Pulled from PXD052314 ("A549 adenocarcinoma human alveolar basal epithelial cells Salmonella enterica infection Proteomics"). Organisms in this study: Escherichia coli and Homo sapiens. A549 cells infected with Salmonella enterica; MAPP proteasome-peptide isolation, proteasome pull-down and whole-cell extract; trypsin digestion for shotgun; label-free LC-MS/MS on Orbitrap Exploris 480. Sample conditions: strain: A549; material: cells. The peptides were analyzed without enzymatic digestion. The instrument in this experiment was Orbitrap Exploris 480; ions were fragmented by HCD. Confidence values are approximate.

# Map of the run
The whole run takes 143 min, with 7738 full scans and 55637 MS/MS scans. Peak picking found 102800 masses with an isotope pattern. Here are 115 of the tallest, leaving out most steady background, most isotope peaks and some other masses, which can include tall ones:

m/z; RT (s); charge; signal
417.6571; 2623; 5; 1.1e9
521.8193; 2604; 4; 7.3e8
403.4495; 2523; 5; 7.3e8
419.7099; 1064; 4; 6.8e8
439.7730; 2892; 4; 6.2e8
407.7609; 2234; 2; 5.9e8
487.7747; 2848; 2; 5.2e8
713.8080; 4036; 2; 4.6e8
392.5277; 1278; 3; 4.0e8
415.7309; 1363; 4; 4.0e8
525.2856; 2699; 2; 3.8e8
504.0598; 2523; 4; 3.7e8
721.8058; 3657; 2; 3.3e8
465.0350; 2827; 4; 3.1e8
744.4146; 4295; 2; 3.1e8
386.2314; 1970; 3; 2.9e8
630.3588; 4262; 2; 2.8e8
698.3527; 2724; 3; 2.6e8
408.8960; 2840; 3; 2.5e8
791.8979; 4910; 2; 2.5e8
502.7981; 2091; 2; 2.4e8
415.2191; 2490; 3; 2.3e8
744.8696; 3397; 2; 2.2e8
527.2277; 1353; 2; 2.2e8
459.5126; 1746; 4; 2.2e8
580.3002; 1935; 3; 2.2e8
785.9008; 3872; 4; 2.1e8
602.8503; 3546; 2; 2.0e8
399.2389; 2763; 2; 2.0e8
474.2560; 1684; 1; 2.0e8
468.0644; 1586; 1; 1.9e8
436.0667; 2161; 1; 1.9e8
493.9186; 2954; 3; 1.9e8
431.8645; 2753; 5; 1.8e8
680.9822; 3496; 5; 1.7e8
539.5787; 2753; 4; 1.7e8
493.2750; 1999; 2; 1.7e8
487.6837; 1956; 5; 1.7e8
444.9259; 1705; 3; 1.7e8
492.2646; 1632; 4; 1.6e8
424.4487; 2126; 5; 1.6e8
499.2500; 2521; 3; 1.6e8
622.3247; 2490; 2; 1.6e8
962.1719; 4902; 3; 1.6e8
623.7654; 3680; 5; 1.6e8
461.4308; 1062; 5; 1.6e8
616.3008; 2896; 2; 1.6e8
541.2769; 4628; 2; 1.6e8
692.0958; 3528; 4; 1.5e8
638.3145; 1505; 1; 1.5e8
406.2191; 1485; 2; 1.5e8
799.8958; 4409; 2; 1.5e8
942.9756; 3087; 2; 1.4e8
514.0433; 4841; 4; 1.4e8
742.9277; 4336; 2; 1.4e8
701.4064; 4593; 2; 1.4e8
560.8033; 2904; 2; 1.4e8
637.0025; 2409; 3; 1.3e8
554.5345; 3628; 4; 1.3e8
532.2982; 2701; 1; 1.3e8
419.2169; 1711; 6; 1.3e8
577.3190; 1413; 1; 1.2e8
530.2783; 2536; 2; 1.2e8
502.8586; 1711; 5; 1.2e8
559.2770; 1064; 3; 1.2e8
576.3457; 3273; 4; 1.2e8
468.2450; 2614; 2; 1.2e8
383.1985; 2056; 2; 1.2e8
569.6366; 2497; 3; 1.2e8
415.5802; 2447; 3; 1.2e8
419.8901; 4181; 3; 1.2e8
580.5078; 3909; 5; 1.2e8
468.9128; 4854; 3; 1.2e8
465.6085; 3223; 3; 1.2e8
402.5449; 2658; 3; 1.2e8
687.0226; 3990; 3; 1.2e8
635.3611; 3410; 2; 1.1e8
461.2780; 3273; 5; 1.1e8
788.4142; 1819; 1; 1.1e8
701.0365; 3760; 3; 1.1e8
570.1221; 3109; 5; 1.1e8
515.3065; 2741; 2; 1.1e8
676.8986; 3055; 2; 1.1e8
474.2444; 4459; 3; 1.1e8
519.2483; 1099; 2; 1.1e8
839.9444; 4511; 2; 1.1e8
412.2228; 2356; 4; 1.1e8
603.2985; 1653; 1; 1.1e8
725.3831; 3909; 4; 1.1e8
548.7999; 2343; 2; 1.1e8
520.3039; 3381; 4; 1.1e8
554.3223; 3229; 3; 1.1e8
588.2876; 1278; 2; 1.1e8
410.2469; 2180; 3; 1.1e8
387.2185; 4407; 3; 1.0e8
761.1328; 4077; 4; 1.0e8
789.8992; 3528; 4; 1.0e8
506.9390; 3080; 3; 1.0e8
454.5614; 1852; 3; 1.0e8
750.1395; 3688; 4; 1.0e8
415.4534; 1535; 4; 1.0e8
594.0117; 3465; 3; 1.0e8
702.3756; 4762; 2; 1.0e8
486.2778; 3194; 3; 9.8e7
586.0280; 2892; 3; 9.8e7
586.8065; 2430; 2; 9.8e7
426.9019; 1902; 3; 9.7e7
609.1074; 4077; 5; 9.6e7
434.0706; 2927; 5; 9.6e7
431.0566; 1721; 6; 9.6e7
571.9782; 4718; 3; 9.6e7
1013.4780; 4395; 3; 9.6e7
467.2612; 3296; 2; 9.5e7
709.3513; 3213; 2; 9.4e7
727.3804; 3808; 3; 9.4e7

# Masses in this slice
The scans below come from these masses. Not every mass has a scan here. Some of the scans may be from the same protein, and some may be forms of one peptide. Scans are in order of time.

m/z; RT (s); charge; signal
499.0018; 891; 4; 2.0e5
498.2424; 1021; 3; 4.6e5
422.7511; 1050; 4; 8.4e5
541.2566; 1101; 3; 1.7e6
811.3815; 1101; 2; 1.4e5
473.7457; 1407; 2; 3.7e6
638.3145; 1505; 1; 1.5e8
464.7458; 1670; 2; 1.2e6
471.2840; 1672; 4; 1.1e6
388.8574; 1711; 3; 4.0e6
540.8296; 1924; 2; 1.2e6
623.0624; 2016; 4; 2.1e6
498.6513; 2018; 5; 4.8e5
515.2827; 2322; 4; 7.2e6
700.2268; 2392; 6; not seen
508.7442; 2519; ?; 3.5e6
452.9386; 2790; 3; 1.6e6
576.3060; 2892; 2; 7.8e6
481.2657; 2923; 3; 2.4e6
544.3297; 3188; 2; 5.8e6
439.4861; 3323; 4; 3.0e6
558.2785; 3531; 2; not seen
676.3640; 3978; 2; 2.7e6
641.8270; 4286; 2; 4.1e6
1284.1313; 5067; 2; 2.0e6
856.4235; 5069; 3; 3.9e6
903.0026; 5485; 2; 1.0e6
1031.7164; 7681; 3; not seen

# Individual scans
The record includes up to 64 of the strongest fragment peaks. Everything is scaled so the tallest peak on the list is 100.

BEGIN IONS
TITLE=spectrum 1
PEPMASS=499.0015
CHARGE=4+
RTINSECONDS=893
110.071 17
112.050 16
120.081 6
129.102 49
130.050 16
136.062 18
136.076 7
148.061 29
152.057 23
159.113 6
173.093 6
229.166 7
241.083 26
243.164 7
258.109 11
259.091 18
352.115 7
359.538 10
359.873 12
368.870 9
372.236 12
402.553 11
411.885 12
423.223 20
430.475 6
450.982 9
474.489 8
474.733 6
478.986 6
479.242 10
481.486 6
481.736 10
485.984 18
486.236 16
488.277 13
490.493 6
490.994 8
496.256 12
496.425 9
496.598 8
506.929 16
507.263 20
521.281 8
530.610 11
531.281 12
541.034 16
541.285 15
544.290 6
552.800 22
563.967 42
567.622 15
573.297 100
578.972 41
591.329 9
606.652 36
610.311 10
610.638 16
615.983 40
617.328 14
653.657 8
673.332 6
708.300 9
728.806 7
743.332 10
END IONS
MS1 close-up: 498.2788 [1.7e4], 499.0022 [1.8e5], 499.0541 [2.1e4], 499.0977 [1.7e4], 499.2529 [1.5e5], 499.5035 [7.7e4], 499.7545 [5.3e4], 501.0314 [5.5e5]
Matched peaks:
y1 148.061
b3 372.236
b4(2+) 243.164
b8(2+) 488.277
b9(2+) 552.800
b9(3+) 368.870
b10(3+) 411.885
b12(3+) 506.929
b13(3+) 530.610
b14(3+) 573.297
b15(3+) 615.983
y1-H2O 130.050
y2-H2O 258.109
y2-NH3 259.091
y6-NH3 743.332
b9-NH3(2+) 544.290
b11-NH3(2+) 673.332
imm Y 136.076
b12(3+) isotope 507.263
Proposed sequence: RSKLGRYNEEERAQQE
Certainty: probable, 95%
Source protein: Tubulin-folding cofactor B (TBCB, Q99426)

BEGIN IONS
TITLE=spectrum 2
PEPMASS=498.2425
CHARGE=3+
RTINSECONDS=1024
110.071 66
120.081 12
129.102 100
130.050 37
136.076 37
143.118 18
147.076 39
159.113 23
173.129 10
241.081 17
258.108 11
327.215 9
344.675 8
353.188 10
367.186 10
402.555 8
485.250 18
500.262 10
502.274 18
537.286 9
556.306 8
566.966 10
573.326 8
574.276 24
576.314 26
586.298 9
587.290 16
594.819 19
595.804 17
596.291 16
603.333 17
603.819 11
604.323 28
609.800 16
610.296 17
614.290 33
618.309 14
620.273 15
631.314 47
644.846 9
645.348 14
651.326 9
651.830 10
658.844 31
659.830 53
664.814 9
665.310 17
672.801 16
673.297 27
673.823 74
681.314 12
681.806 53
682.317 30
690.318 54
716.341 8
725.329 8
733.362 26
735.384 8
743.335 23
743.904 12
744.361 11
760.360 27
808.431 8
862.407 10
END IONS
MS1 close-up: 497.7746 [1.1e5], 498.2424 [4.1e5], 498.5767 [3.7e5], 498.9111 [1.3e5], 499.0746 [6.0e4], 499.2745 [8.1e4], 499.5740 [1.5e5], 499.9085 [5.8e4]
Matched peaks:
y1 147.076
y4 502.274
y5 631.314
y6 760.360
y11(2+) 690.318
b3 327.215
b5 604.323
b6 733.362
b6(2+) 367.186
b7 862.407
b9(2+) 574.276
b10(2+) 609.800
b11(2+) 673.823
y1-NH3 130.050
y2-NH3 258.108
y4-NH3 485.250
y5-NH3 614.290
y6-NH3 743.335
y11-H2O(2+) 681.314
y11-NH3(2+) 681.806
b5-NH3 587.290
b6-NH3 716.341
b11-H2O(2+) 664.814
b11-NH3(2+) 665.310
a2 143.118
imm Y 136.076
Proposed sequence: LGRYNEEERAQQ
Certainty: secure, 99%
Source protein: Tubulin-folding cofactor B (TBCB, Q99426)

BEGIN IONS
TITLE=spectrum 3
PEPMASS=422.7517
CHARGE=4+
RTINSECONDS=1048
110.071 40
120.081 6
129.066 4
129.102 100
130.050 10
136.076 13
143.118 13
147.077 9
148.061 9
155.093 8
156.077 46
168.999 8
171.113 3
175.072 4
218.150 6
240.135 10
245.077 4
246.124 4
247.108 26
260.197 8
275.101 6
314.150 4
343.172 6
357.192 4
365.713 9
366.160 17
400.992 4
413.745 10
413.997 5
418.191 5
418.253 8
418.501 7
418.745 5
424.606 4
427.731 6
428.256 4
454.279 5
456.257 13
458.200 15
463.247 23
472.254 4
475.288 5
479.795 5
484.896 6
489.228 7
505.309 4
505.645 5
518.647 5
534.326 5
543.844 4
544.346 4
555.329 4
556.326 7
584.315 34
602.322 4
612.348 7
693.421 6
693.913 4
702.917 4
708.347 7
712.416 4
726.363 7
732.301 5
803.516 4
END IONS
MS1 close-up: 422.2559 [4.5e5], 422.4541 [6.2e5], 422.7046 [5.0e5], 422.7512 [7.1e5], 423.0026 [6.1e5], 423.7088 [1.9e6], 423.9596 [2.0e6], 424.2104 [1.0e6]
Matched peaks:
y1 156.077
y4 454.279
y5 555.329
y8(2+) 479.795
y9(2+) 543.844
y12(2+) 693.421
y13(3+) 505.309
y14(3+) 534.326
y14(4+) 400.992
b2 175.072
b4 418.191
b5 489.228
b6 602.322
b7(2+) 365.713
b13(2+) 702.917
b6-H2O 584.315
b7-NH3(2+) 357.192
b13-H2O(2+) 693.913
a2 147.077
precursor-H2O(4+) 418.253
precursor-NH3(4+) 418.501
imm H 110.071
imm F 120.081
y13(3+) isotope 505.645
y9(2+) isotope 544.346
Proposed sequence: SSKDAIKKKFTGIKH
Certainty: secure, 99%
Source protein: Cofilin-2 (CFL2, Q9Y281)

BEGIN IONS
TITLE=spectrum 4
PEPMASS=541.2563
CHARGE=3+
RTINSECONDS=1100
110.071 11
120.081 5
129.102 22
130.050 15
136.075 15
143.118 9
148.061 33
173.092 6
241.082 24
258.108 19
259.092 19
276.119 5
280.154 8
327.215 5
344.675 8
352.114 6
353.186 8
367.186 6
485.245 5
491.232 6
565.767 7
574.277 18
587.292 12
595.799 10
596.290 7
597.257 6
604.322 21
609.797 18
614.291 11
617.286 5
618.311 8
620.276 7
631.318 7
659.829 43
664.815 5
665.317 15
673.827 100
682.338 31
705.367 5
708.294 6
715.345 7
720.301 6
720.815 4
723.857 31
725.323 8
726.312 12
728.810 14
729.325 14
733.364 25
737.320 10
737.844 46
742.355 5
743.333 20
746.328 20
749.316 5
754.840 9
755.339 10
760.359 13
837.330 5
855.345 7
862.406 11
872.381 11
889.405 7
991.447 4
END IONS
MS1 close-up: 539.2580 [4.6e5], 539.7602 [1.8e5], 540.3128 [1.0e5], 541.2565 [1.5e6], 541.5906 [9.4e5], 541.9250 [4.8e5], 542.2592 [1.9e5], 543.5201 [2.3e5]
Compared with scan 2, this peptide measures about 129.04 Da heavier. Recurring here: scan 2's b3, b5, b6, b6(2+), b7, b9(2+), b10(2+) and b11(2+). Moved by the same mass, divided by the ion's charge: that scan's y1 to 276.119 (y2 here), y4 to 631.318 (y5 here), y5 to 760.359 (y6 here), y6 to 889.405 (y7 here), y11(2+) to 754.840 (y12(2+) here).
Matched peaks:
y1 148.061
y2 276.119
y5 631.318
y6 760.359
y7 889.405
y12(2+) 754.840
b3 327.215
b5 604.322
b6 733.364
b6(2+) 367.186
b7 862.406
b8 991.447
b9(2+) 574.277
b10(2+) 609.797
b11(2+) 673.827
y1-H2O 130.050
y2-H2O 258.108
y2-NH3 259.092
y5-NH3 614.291
y6-H2O 742.355
y6-NH3 743.333
y7-NH3 872.381
y12-NH3(2+) 746.328
b5-NH3 587.292
b9-NH3(2+) 565.767
b11-H2O(2+) 664.815
b11-NH3(2+) 665.317
a2 143.118
a6 705.367
int. ERAQ 485.245
imm Y 136.075
y12(2+) isotope 755.339
Proposed sequence: LGRYNEEERAQQE
Certainty: secure, 99%
Source protein: Tubulin-folding cofactor B (TBCB, Q99426)

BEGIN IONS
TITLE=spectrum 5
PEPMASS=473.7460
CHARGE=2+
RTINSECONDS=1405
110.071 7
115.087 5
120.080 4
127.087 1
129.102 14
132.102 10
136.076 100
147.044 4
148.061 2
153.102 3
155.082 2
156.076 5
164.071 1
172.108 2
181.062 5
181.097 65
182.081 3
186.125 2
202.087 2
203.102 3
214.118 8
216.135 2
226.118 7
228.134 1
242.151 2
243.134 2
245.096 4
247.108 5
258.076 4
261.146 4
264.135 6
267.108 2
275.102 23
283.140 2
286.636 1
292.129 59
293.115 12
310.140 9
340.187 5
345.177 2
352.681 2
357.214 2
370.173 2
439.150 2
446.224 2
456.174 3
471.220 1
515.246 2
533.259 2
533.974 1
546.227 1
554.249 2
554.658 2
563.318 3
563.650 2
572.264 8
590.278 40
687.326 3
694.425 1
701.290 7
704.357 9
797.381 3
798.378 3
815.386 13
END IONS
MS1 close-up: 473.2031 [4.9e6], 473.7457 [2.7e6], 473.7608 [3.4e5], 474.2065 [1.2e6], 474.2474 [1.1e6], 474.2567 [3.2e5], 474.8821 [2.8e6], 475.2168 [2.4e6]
Matched peaks:
y1 132.102
y3 357.214
b2 216.135
b3 345.177
b4 446.224
b5 533.259
b6 590.278
b7 687.326
b8 815.386
y2-H2O 242.151
y2-NH3 243.134
y3-NH3 340.187
b5-H2O 515.246
b6-H2O 572.264
b6-H2O(2+) 286.636
b8-H2O 797.381
b8-H2O isotope 798.378
Proposed sequence: KSETSGPQI
Certainty: secure, 99%
Source protein: Nuclear migration protein nudC (NUDC, Q9Y266)

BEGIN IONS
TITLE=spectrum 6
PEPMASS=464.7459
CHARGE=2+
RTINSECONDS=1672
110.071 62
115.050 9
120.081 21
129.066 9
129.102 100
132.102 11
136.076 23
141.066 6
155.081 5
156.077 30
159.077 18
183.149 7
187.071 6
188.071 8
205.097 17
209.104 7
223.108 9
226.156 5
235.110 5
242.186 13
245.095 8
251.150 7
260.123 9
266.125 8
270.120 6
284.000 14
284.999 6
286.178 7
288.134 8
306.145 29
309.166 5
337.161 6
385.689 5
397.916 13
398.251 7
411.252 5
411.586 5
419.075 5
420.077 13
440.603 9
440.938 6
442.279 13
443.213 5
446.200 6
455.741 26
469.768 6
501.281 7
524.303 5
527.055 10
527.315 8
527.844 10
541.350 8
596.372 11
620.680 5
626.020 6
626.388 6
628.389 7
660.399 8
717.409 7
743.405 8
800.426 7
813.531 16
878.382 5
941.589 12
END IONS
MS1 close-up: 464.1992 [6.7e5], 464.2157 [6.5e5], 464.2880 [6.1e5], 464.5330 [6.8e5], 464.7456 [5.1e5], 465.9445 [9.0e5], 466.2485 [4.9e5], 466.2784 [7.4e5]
Matched peaks:
y1 132.102
y3 286.178
y4 442.279
y5 541.350
y6 628.389
y7 743.405
y8 800.426
precursor-H2O(2+) 455.741
Proposed sequence: QGDSVRPGI
Certainty: probable, 90%
Source protein: Ubiquitin-related modifier 1 (URM1, Q9BTM9)

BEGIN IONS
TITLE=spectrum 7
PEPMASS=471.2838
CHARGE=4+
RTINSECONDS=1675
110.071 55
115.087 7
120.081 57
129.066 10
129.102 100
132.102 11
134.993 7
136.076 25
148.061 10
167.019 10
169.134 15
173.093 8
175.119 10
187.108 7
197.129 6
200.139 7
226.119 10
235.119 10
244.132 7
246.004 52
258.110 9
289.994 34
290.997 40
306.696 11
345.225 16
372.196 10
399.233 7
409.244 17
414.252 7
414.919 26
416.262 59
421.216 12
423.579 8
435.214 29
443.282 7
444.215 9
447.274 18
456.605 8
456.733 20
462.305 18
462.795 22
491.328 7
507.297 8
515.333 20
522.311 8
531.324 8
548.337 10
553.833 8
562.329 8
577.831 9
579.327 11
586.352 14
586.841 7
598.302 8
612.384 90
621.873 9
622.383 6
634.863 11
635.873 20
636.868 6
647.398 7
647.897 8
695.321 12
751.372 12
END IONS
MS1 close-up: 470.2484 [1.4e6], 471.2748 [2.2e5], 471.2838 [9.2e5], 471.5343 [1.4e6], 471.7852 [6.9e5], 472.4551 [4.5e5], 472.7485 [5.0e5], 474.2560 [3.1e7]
Matched peaks:
y1 175.119
y3 345.225
y4 416.262
y5 515.333
y6 612.384
y6(2+) 306.696
b8(2+) 522.311
b10(2+) 635.873
b11(3+) 456.605
y4-NH3 399.233
b9-NH3(2+) 577.831
imm F 120.081
Proposed sequence: FNKIRKQQQVPVAGIR
Certainty: probable, 90%
Source protein: Mediator of RNA polymerase II transcription subunit 20 (MED20, Q9H944)

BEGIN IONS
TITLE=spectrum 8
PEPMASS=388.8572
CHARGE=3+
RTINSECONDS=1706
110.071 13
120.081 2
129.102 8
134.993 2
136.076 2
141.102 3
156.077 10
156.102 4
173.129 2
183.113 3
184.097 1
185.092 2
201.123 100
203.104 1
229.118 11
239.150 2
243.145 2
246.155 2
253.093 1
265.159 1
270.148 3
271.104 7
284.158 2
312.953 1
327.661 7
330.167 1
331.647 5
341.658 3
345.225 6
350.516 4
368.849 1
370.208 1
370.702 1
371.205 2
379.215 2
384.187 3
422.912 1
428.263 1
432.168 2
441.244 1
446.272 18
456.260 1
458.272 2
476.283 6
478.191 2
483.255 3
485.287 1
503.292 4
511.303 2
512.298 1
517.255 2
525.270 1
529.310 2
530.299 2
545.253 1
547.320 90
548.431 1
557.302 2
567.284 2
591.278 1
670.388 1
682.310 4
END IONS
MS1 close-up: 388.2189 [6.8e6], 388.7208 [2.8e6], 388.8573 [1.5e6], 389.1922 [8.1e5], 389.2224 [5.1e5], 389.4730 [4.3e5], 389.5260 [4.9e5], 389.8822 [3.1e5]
Matched peaks:
y1 156.077
y2 271.104
y3 384.187
y4 483.255
y9(2+) 525.270
y9(3+) 350.516
b4 432.168
b5 545.253
b6 682.310
b6(2+) 341.658
y2-H2O 253.093
a5 517.255
imm H 110.071
Proposed sequence: DGCRIHVIDH
Certainty: probable, 90%
Source protein: Tubulin-folding cofactor B (TBCB, Q99426)

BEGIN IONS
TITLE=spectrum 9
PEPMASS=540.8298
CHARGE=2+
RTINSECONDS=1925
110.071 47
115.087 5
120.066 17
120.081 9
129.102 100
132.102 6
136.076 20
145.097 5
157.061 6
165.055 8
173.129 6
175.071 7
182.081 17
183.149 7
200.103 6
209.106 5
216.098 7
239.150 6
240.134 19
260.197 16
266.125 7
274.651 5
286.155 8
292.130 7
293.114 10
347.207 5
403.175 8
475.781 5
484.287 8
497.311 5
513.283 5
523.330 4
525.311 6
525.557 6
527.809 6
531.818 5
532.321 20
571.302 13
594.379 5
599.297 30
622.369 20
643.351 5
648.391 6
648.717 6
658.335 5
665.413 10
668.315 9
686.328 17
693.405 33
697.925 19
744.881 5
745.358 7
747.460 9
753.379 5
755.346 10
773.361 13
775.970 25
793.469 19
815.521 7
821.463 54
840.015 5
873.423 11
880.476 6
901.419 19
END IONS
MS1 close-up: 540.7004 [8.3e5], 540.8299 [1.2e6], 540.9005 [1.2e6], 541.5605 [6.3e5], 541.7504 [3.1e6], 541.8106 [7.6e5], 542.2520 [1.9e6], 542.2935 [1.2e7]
Matched peaks:
y1 132.102
y2 260.197
b6 622.369
b7 693.405
b7(2+) 347.207
b8 821.463
a7 665.413
a8 793.469
precursor-NH3(2+) 532.321
Proposed sequence: RPTGPLAQKL
Certainty: probable, 90%
Source protein: Ubiquitin-associated and SH3 domain-containing protein B (UBASH3B, Q8TF42)

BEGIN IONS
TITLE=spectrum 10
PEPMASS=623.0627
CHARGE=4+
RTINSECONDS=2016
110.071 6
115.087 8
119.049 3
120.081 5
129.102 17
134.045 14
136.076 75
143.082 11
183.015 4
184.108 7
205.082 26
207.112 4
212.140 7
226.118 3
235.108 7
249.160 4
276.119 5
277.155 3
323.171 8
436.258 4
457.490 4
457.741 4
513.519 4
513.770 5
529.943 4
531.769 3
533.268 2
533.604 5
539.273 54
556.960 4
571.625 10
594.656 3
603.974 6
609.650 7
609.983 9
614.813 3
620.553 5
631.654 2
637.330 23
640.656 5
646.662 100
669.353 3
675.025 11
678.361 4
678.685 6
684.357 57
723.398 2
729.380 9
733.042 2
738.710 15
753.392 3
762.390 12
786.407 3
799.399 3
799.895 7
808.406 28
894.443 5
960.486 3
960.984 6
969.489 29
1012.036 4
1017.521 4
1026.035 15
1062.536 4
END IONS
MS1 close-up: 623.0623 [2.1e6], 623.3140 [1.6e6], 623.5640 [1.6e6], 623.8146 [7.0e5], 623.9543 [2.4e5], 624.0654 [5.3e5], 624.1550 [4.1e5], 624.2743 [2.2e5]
Matched peaks:
y1 134.045
y2 205.082
y3 276.119
b14(2+) 808.406
b14(3+) 539.273
b15(3+) 571.625
b16(3+) 603.974
b17(2+) 969.489
b17(3+) 646.662
b18(2+) 1026.035
b18(3+) 684.357
b19(3+) 738.710
b20(3+) 762.390
b14-H2O(2+) 799.399
b14-NH3(2+) 799.895
b17-H2O(2+) 960.486
b17-NH3(2+) 960.984
b18-NH3(2+) 1017.521
int. AA-CO 115.087
int. AA 143.082
int. YA-CO 207.112
int. QP 226.118
int. YA 235.108
int. LY-CO 249.160
int. LY 277.155
int. QPP 323.171
int. PPQL 436.258
imm H 110.071
imm Y 136.076
Proposed sequence: PGDHRRIRGPEESQPPQLYAAD
Certainty: probable, 90%
Source protein: Exosome complex component MTR3 (EXOSC6, Q5RKV6)

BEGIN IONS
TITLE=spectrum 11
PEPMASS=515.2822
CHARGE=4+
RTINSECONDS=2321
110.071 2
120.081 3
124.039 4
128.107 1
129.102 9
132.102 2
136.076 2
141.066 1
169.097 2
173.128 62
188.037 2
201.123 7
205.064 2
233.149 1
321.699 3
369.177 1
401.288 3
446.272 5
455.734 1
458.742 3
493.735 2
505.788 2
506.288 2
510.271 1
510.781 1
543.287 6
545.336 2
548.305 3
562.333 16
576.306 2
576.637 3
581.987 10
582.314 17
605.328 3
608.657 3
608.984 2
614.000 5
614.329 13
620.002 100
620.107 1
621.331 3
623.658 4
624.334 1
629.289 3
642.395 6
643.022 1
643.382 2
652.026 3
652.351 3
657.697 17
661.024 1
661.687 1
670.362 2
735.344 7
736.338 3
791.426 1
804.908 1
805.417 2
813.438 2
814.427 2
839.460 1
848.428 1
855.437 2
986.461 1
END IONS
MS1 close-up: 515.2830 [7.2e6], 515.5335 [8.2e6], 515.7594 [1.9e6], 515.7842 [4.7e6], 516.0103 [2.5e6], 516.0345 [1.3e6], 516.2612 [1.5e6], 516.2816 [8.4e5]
Matched peaks:
y1 132.102
y2 233.149
y7 839.460
y9(2+) 562.333
y13(3+) 548.305
y14(3+) 581.987
y15(3+) 620.002
y16(3+) 657.697
b2 201.123
b13-NH3(2+) 804.908
b14-NH3(2+) 848.428
a2 173.128
precursor-H2O(4+) 510.781
imm F 120.081
imm Y 136.076
b13-NH3(2+) isotope 805.417
Proposed sequence: SLNTFRSEKRYSRSLTI
Certainty: probable, 95%
Source protein: Tubulin-folding cofactor B (TBCB, Q99426)

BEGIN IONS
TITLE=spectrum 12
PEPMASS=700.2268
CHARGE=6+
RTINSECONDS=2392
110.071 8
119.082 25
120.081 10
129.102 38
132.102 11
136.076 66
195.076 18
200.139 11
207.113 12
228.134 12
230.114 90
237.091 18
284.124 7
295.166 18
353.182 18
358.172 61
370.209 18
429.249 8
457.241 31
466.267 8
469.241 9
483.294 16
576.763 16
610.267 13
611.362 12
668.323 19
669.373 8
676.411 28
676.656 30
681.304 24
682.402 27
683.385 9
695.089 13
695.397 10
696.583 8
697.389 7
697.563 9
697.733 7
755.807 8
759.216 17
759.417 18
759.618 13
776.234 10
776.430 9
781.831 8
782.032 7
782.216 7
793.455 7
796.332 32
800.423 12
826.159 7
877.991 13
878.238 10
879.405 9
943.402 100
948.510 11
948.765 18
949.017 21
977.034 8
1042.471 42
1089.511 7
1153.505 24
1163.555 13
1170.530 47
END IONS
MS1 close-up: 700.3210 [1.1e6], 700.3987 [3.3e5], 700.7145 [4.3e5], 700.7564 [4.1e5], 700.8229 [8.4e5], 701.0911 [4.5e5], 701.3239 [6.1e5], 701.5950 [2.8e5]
Matched peaks: -
Proposed sequence: unassigned

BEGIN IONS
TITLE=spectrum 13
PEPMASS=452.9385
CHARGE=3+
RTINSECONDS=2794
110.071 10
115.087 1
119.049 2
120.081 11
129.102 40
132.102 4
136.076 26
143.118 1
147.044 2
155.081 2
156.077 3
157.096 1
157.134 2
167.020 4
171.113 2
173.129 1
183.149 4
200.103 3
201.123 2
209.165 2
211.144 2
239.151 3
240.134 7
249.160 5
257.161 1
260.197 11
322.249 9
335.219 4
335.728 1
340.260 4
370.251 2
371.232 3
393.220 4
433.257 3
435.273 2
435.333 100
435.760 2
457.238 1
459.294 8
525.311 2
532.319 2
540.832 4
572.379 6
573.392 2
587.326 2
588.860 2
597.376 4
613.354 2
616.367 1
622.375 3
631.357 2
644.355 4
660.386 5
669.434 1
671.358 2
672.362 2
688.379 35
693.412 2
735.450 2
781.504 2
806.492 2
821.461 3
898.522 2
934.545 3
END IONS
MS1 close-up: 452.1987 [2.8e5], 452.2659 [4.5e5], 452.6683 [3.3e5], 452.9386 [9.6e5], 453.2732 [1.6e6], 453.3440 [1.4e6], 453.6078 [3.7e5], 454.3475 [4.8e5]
Relative to scan 9, this peptide measures about 276.15 Da heavier. The peaks in common include that scan's y1 and y2. Moved by the same mass: that scan's b6 to 898.522 (b8 here).
Matched peaks:
y1 132.102
y2 260.197
y4 459.294
y5 572.379
y6 669.434
y6(2+) 335.219
y10(2+) 540.832
y11(2+) 597.376
b3 433.257
b5 631.357
b6 688.379
b7(2+) 393.220
b8 898.522
b11(2+) 613.354
y3-NH3 371.232
y10-NH3(2+) 532.319
y11-NH3(2+) 588.860
b6-NH3 671.358
a2 249.160
a6 660.386
imm Y 136.076
Proposed sequence: YLRPTGPLAQKL
Certainty: secure, 99%
Source protein: Ubiquitin-associated and SH3 domain-containing protein B (UBASH3B, Q8TF42)

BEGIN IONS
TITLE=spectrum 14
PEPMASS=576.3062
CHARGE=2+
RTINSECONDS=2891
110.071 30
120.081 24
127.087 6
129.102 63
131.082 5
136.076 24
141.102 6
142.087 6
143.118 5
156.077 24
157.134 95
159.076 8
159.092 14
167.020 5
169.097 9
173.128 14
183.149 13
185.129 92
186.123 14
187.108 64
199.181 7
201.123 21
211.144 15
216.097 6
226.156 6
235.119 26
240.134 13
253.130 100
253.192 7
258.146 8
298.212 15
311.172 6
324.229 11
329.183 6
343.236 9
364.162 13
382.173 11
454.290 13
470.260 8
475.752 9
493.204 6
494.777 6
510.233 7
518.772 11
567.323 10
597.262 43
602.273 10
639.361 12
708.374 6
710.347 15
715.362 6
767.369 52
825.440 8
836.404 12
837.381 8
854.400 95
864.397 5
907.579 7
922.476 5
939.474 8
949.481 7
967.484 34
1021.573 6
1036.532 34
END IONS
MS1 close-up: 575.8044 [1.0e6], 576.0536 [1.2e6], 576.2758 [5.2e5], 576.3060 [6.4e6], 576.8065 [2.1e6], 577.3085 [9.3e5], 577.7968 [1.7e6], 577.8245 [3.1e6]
Matched peaks:
y1 156.077
y2 253.130
y3 382.173
y4 510.233
y5 597.262
y6 710.347
y7 767.369
y8 854.400
y9 967.484
b2 185.129
b3 298.212
y2-H2O 235.119
y3-H2O 364.162
y4-NH3 493.204
y8-NH3 837.381
y9-H2O 949.481
a2 157.134
int. LS-CO 173.128
int. LS 201.123
int. SQ 216.097
int. LSG-H2O 240.134
int. LSG 258.146
int. LSQ-H2O 311.172
int. LSQ 329.183
imm H 110.071
Proposed sequence: ALLSGLSQEPH
Certainty: secure, 99%
Source protein: Gasdermin-D (GSDMD, P57764)

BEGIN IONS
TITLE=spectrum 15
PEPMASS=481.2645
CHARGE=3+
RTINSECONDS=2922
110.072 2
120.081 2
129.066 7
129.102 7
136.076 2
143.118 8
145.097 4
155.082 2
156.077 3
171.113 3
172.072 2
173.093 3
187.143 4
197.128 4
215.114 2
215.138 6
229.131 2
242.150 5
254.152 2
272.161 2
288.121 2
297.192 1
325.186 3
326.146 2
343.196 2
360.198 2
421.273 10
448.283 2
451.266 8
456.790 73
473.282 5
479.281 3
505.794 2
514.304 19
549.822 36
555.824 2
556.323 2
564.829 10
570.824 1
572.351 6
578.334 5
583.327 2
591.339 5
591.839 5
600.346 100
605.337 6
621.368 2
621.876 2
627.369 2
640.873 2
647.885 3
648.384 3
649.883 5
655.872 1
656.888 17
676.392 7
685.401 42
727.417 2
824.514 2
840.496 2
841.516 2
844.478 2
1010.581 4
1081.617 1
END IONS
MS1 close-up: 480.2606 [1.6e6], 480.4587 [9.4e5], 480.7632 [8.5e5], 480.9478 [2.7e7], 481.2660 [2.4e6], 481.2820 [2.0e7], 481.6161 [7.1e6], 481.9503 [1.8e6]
Matched peaks:
y1 156.077
y7 844.478
y8(2+) 479.281
y10(2+) 600.346
b3 172.072
y10-H2O(2+) 591.339
y10-NH3(2+) 591.839
imm H 110.072
imm F 120.081
Proposed sequence: GGGAELLFDGIKKH
Certainty: favoured, 65%
Lower-ranked matches: another sequence or form (outside chance, 35%)
Source protein: Ubiquitin-related modifier 1 (URM1, Q9BTM9), if the peptide is right

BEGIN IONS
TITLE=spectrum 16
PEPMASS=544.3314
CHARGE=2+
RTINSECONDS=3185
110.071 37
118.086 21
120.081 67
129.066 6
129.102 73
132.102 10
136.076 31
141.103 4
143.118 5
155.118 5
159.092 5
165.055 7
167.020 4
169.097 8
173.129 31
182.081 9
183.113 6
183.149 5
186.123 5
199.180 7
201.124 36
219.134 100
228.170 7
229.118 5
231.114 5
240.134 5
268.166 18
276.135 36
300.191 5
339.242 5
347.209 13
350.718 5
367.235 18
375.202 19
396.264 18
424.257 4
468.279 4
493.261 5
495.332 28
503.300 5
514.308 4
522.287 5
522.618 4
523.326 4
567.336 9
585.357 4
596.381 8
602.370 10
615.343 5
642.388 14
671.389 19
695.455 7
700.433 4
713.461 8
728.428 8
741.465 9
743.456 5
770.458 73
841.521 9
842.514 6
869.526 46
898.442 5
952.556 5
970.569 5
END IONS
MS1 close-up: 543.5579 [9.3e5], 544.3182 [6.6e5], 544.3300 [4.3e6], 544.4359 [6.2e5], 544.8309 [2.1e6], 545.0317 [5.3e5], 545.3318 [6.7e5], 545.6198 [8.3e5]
Matched peaks:
y1 118.086
y2 219.134
y6 585.357
y7 713.461
b2 129.066
b3 276.135
b4 375.202
b5 503.300
b7 671.389
b8 770.458
b9 869.526
b10 970.569
y2-H2O 201.124
y3-H2O 300.191
y7-H2O 695.455
b10-H2O 952.556
a4 347.209
int. PA-CO 141.103
int. PA 169.097
int. VK 228.170
int. PAV 268.166
int. PAVV 367.235
int. VKPA 396.264
imm F 120.081
Proposed sequence: GAFVKPAVVTV
Certainty: secure, 99%
Source protein: Tubulin-folding cofactor B (TBCB, Q99426)

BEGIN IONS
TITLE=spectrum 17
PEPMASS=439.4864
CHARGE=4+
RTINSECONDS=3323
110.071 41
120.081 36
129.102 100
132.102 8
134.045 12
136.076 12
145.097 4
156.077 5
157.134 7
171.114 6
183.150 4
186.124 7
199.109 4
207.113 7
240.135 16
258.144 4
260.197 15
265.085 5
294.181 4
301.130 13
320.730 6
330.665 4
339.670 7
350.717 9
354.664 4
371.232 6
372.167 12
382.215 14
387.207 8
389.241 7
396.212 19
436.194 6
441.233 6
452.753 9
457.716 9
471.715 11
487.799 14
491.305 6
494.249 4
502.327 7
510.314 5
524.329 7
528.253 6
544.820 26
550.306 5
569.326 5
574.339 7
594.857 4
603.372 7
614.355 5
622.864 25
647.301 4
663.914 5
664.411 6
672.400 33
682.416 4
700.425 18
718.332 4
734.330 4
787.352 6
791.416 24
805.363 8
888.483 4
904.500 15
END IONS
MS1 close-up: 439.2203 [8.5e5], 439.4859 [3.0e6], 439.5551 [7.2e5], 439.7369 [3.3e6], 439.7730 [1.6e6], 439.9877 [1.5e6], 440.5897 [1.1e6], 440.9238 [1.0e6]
Matched peaks:
y1 132.102
y2 260.197
y3 389.241
y4 502.327
y5 603.372
y6 700.425
y6(2+) 350.717
b3 372.167
b5 647.301
b6 718.332
b7 805.363
b8(2+) 471.715
b9(2+) 528.253
y3-H2O 371.232
y6-H2O 682.416
b7-H2O 787.352
a2 207.113
int. PTLE 441.233
int. PTLEK 569.326
imm H 110.071
imm F 120.081
imm Y 136.076
Proposed sequence: AYHFQASHLPTLEKL
Certainty: secure, 99%
Source protein: Ubiquitin-associated and SH3 domain-containing protein B (UBASH3B, Q8TF42)

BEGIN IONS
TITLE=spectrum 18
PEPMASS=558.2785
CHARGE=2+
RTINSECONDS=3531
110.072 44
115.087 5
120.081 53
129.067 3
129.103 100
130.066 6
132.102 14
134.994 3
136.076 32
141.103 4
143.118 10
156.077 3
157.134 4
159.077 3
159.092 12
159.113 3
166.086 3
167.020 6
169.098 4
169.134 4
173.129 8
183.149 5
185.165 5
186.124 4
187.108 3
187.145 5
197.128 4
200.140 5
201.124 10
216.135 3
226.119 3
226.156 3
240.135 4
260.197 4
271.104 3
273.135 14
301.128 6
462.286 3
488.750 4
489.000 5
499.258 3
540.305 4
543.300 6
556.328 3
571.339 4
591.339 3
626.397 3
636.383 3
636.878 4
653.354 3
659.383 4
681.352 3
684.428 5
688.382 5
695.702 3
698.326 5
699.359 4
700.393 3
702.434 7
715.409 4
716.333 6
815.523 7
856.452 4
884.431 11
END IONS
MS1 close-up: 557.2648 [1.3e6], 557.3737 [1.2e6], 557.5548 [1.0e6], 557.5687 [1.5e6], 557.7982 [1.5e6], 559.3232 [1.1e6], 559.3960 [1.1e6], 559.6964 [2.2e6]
Matched peaks: -
Proposed sequence: no reliable match

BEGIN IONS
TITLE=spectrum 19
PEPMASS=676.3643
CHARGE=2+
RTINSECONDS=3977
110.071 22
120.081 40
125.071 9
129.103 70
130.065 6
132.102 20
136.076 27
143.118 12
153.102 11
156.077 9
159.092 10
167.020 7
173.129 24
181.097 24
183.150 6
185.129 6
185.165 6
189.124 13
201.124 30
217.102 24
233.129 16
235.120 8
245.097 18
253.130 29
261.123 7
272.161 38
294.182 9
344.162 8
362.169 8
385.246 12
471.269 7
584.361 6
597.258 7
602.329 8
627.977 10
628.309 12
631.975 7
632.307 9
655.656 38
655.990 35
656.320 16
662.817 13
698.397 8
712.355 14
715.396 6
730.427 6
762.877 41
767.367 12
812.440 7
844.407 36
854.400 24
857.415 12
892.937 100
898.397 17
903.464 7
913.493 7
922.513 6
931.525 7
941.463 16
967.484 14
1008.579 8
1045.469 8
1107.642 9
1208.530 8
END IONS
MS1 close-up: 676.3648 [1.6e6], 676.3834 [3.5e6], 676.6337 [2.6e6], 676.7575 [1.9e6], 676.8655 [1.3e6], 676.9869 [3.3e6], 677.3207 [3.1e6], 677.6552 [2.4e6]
Against scan 14, the neutral mass is about 200.12 Da heavier. The peaks in common include that scan's y1, y2, y5, y7, y8 and y9. Moved by the same mass: that scan's b2 to 385.246 (b4 here).
Matched peaks:
y1 156.077
y2 253.130
y5 597.258
y7 767.367
y8 854.400
y9 967.484
b2 201.124
b3 272.161
b4 385.246
y2-H2O 235.120
a2 173.129
imm H 110.071
Proposed sequence: SLALLSGLSQEPH
Certainty: secure, 99%
Source protein: Gasdermin-D (GSDMD, P57764)

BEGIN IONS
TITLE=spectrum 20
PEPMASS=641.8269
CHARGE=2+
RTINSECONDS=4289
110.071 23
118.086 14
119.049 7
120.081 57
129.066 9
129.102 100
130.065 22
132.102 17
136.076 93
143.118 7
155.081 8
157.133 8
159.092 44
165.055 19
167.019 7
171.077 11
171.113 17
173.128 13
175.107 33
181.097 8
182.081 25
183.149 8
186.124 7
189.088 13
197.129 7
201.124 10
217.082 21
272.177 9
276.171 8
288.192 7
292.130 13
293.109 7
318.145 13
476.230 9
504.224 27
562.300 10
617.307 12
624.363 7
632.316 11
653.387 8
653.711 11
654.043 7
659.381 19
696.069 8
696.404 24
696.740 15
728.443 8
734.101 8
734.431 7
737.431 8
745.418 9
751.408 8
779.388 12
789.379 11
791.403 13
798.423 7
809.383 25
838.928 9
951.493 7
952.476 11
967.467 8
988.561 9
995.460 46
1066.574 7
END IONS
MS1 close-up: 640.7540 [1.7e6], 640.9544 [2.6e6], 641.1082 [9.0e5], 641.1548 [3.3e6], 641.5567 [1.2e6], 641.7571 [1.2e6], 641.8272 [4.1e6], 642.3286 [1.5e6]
Matched peaks:
y1 118.086
y2 175.107
y3 288.192
y7 791.403
y9 1066.574
b2 217.082
b7 809.383
b8 995.460
a2 189.088
a8 967.467
int. PGY 318.145
int. PGYW 504.224
int. PGYWI 617.307
imm F 120.081
imm Y 136.076
imm W 159.092
Proposed sequence: TDFKPGYWIGV
Certainty: secure, 99%
Source protein: Tubulin-folding cofactor B (TBCB, Q99426)

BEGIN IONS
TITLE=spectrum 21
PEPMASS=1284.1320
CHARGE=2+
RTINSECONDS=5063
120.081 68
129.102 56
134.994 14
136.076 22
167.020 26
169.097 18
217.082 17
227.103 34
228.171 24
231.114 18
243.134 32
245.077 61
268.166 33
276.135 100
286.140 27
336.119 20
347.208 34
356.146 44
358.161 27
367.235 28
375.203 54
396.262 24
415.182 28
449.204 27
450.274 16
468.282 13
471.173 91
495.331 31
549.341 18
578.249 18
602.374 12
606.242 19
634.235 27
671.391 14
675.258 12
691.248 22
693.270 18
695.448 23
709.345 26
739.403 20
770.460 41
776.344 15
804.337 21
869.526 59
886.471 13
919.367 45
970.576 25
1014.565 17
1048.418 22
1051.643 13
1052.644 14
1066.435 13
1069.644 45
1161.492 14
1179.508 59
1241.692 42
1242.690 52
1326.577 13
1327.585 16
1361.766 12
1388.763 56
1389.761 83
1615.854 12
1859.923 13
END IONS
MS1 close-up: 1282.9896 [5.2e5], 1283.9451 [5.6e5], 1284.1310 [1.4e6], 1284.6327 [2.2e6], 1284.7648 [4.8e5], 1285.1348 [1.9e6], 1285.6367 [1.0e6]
Against scan 16, the neutral mass is about 1479.60 Da heavier. Recurring here: that scan's b3, b4, b7, b8, b9 and b10.
Matched peaks:
y6 709.345
y10 1179.508
y11 1326.577
b3 276.135
b4 375.203
b7 671.391
b8 770.460
b9 869.526
b10 970.576
b11 1069.644
b13 1241.692
b14 1388.763
y2-H2O 243.134
y3-H2O 358.161
y10-H2O 1161.492
b11-H2O 1051.643
a4 347.208
int. PAV 268.166
int. GLD 286.140
int. DYG 336.119
int. PEE 356.146
int. PAVV 367.235
int. VKPA 396.262
int. GLDE 415.182
int. DYGL 449.204
int. PAVVT 468.282
int. PEED 471.173
int. PEEDY 634.235
imm F 120.081
imm Y 136.076
b11-H2O isotope 1052.644
b13 isotope 1242.690
y11 isotope 1327.585
b14 isotope 1389.761
Proposed sequence: GAFVKPAVVTVGDFPEEDYGLDEI
Certainty: probable, 90%
Source protein: Tubulin-folding cofactor B (TBCB, Q99426)

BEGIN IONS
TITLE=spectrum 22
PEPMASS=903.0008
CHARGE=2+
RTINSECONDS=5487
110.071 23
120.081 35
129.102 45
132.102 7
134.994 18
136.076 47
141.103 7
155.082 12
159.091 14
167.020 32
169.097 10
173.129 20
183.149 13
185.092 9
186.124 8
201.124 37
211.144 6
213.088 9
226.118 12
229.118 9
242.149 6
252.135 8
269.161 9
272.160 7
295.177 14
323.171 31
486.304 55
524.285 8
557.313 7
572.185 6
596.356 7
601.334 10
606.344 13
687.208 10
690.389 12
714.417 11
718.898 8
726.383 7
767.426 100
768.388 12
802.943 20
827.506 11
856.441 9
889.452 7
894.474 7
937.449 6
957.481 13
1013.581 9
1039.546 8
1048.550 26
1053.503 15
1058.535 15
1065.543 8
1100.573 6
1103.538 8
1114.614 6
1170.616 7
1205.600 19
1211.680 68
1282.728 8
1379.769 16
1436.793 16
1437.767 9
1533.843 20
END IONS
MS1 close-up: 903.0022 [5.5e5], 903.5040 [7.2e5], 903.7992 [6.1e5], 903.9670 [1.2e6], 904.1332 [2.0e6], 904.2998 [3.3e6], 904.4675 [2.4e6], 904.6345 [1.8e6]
Matched peaks:
y1 132.102
y4 486.304
y5 601.334
y6 714.417
y7 827.506
y8 1013.581
y10 1211.680
y10(2+) 606.344
y11 1282.728
y12 1379.769
y12(2+) 690.389
y13 1436.793
y13(2+) 718.898
y14 1533.843
y14(2+) 767.426
y15(2+) 802.943
b2 201.124
b3 272.160
a2 173.129
int. AP-CO 141.103
int. PG 155.082
int. AP 169.097
int. DP-CO 185.092
int. DP 213.088
int. APG 226.118
int. LD 229.118
int. PGP 252.135
int. APGP 323.171
int. PTWLLD 726.383
imm W 159.091
Proposed sequence: SLAPGPAPTWLLDPTRL
Certainty: secure, 99%
Source protein: Exosome complex component MTR3 (EXOSC6, Q5RKV6)

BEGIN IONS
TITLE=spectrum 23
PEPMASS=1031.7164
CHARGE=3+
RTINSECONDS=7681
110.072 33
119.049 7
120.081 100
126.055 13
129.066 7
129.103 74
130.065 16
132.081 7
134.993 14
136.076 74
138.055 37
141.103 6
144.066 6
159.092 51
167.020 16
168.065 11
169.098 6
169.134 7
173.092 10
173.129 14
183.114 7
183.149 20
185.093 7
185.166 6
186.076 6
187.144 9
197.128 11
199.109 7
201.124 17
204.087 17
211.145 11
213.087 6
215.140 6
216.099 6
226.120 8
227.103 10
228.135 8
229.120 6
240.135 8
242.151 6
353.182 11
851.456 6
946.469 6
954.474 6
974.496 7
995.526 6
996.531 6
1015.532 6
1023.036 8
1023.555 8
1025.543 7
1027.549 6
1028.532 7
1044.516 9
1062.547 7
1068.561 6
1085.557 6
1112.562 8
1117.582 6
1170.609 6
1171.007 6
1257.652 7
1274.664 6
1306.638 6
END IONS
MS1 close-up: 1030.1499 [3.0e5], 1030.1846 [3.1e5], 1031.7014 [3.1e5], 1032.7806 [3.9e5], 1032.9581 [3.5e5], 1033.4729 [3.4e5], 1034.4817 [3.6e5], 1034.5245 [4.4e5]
Matched peaks: -
Proposed sequence: not identified

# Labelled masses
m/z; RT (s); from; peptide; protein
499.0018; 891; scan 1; RSKLGRYNEEERAQQE; TBCB
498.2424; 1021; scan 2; LGRYNEEERAQQ; TBCB
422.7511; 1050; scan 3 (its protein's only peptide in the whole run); SSKDAIKKKFTGIKH; CFL2 (rests on one peptide)
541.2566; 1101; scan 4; LGRYNEEERAQQE; TBCB
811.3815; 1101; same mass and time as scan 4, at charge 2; LGRYNEEERAQQE; TBCB
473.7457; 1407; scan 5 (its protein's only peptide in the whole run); KSETSGPQI; NUDC (rests on one peptide)
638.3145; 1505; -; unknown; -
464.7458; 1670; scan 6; QGDSVRPGI; URM1
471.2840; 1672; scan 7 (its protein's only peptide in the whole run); FNKIRKQQQVPVAGIR; MED20 (rests on one peptide)
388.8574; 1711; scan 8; DGCRIHVIDH; TBCB
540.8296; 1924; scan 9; RPTGPLAQKL; UBASH3B
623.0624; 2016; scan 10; PGDHRRIRGPEESQPPQLYAAD; EXOSC6
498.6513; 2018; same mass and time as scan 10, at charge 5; PGDHRRIRGPEESQPPQLYAAD; EXOSC6
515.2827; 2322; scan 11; SLNTFRSEKRYSRSLTI; TBCB
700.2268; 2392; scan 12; unknown; -
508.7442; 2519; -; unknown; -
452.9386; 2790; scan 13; YLRPTGPLAQKL; UBASH3B
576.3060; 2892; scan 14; ALLSGLSQEPH; GSDMD
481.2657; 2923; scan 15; GGGAELLFDGIKKH (uncertain); URM1, if the peptide is right
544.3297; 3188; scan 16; GAFVKPAVVTV; TBCB
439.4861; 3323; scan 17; AYHFQASHLPTLEKL; UBASH3B
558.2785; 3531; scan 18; unknown; -
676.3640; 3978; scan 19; SLALLSGLSQEPH; GSDMD
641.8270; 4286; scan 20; TDFKPGYWIGV; TBCB
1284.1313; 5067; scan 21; GAFVKPAVVTVGDFPEEDYGLDEI; TBCB
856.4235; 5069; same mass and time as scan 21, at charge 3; GAFVKPAVVTVGDFPEEDYGLDEI; TBCB
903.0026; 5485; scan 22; SLAPGPAPTWLLDPTRL; EXOSC6
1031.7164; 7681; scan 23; unknown; -

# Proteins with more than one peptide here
- Scans 1, 2, 4, 8, 11, 16, 20 and 21: 8 peptides of Tubulin-folding cofactor B (TBCB, Q99426). These scans cover residues 18-34, 81-90, 127-142, 185-195 and 221-244 of its 244 residues.
- Scans 9, 13 and 17: 3 peptides of Ubiquitin-associated and SH3 domain-containing protein B (UBASH3B, Q8TF42). These scans cover residues 93-104 and 216-230 of its 649 residues.
- Scans 10 and 22: 2 peptides of Exosome complex component MTR3 (EXOSC6, Q5RKV6). These scans cover residues 2-23 and 186-202 of its 272 residues.
- Scans 14 and 19: 2 peptides of Gasdermin-D (GSDMD, P57764). These scans cover residues 472-484 of its 484 residues.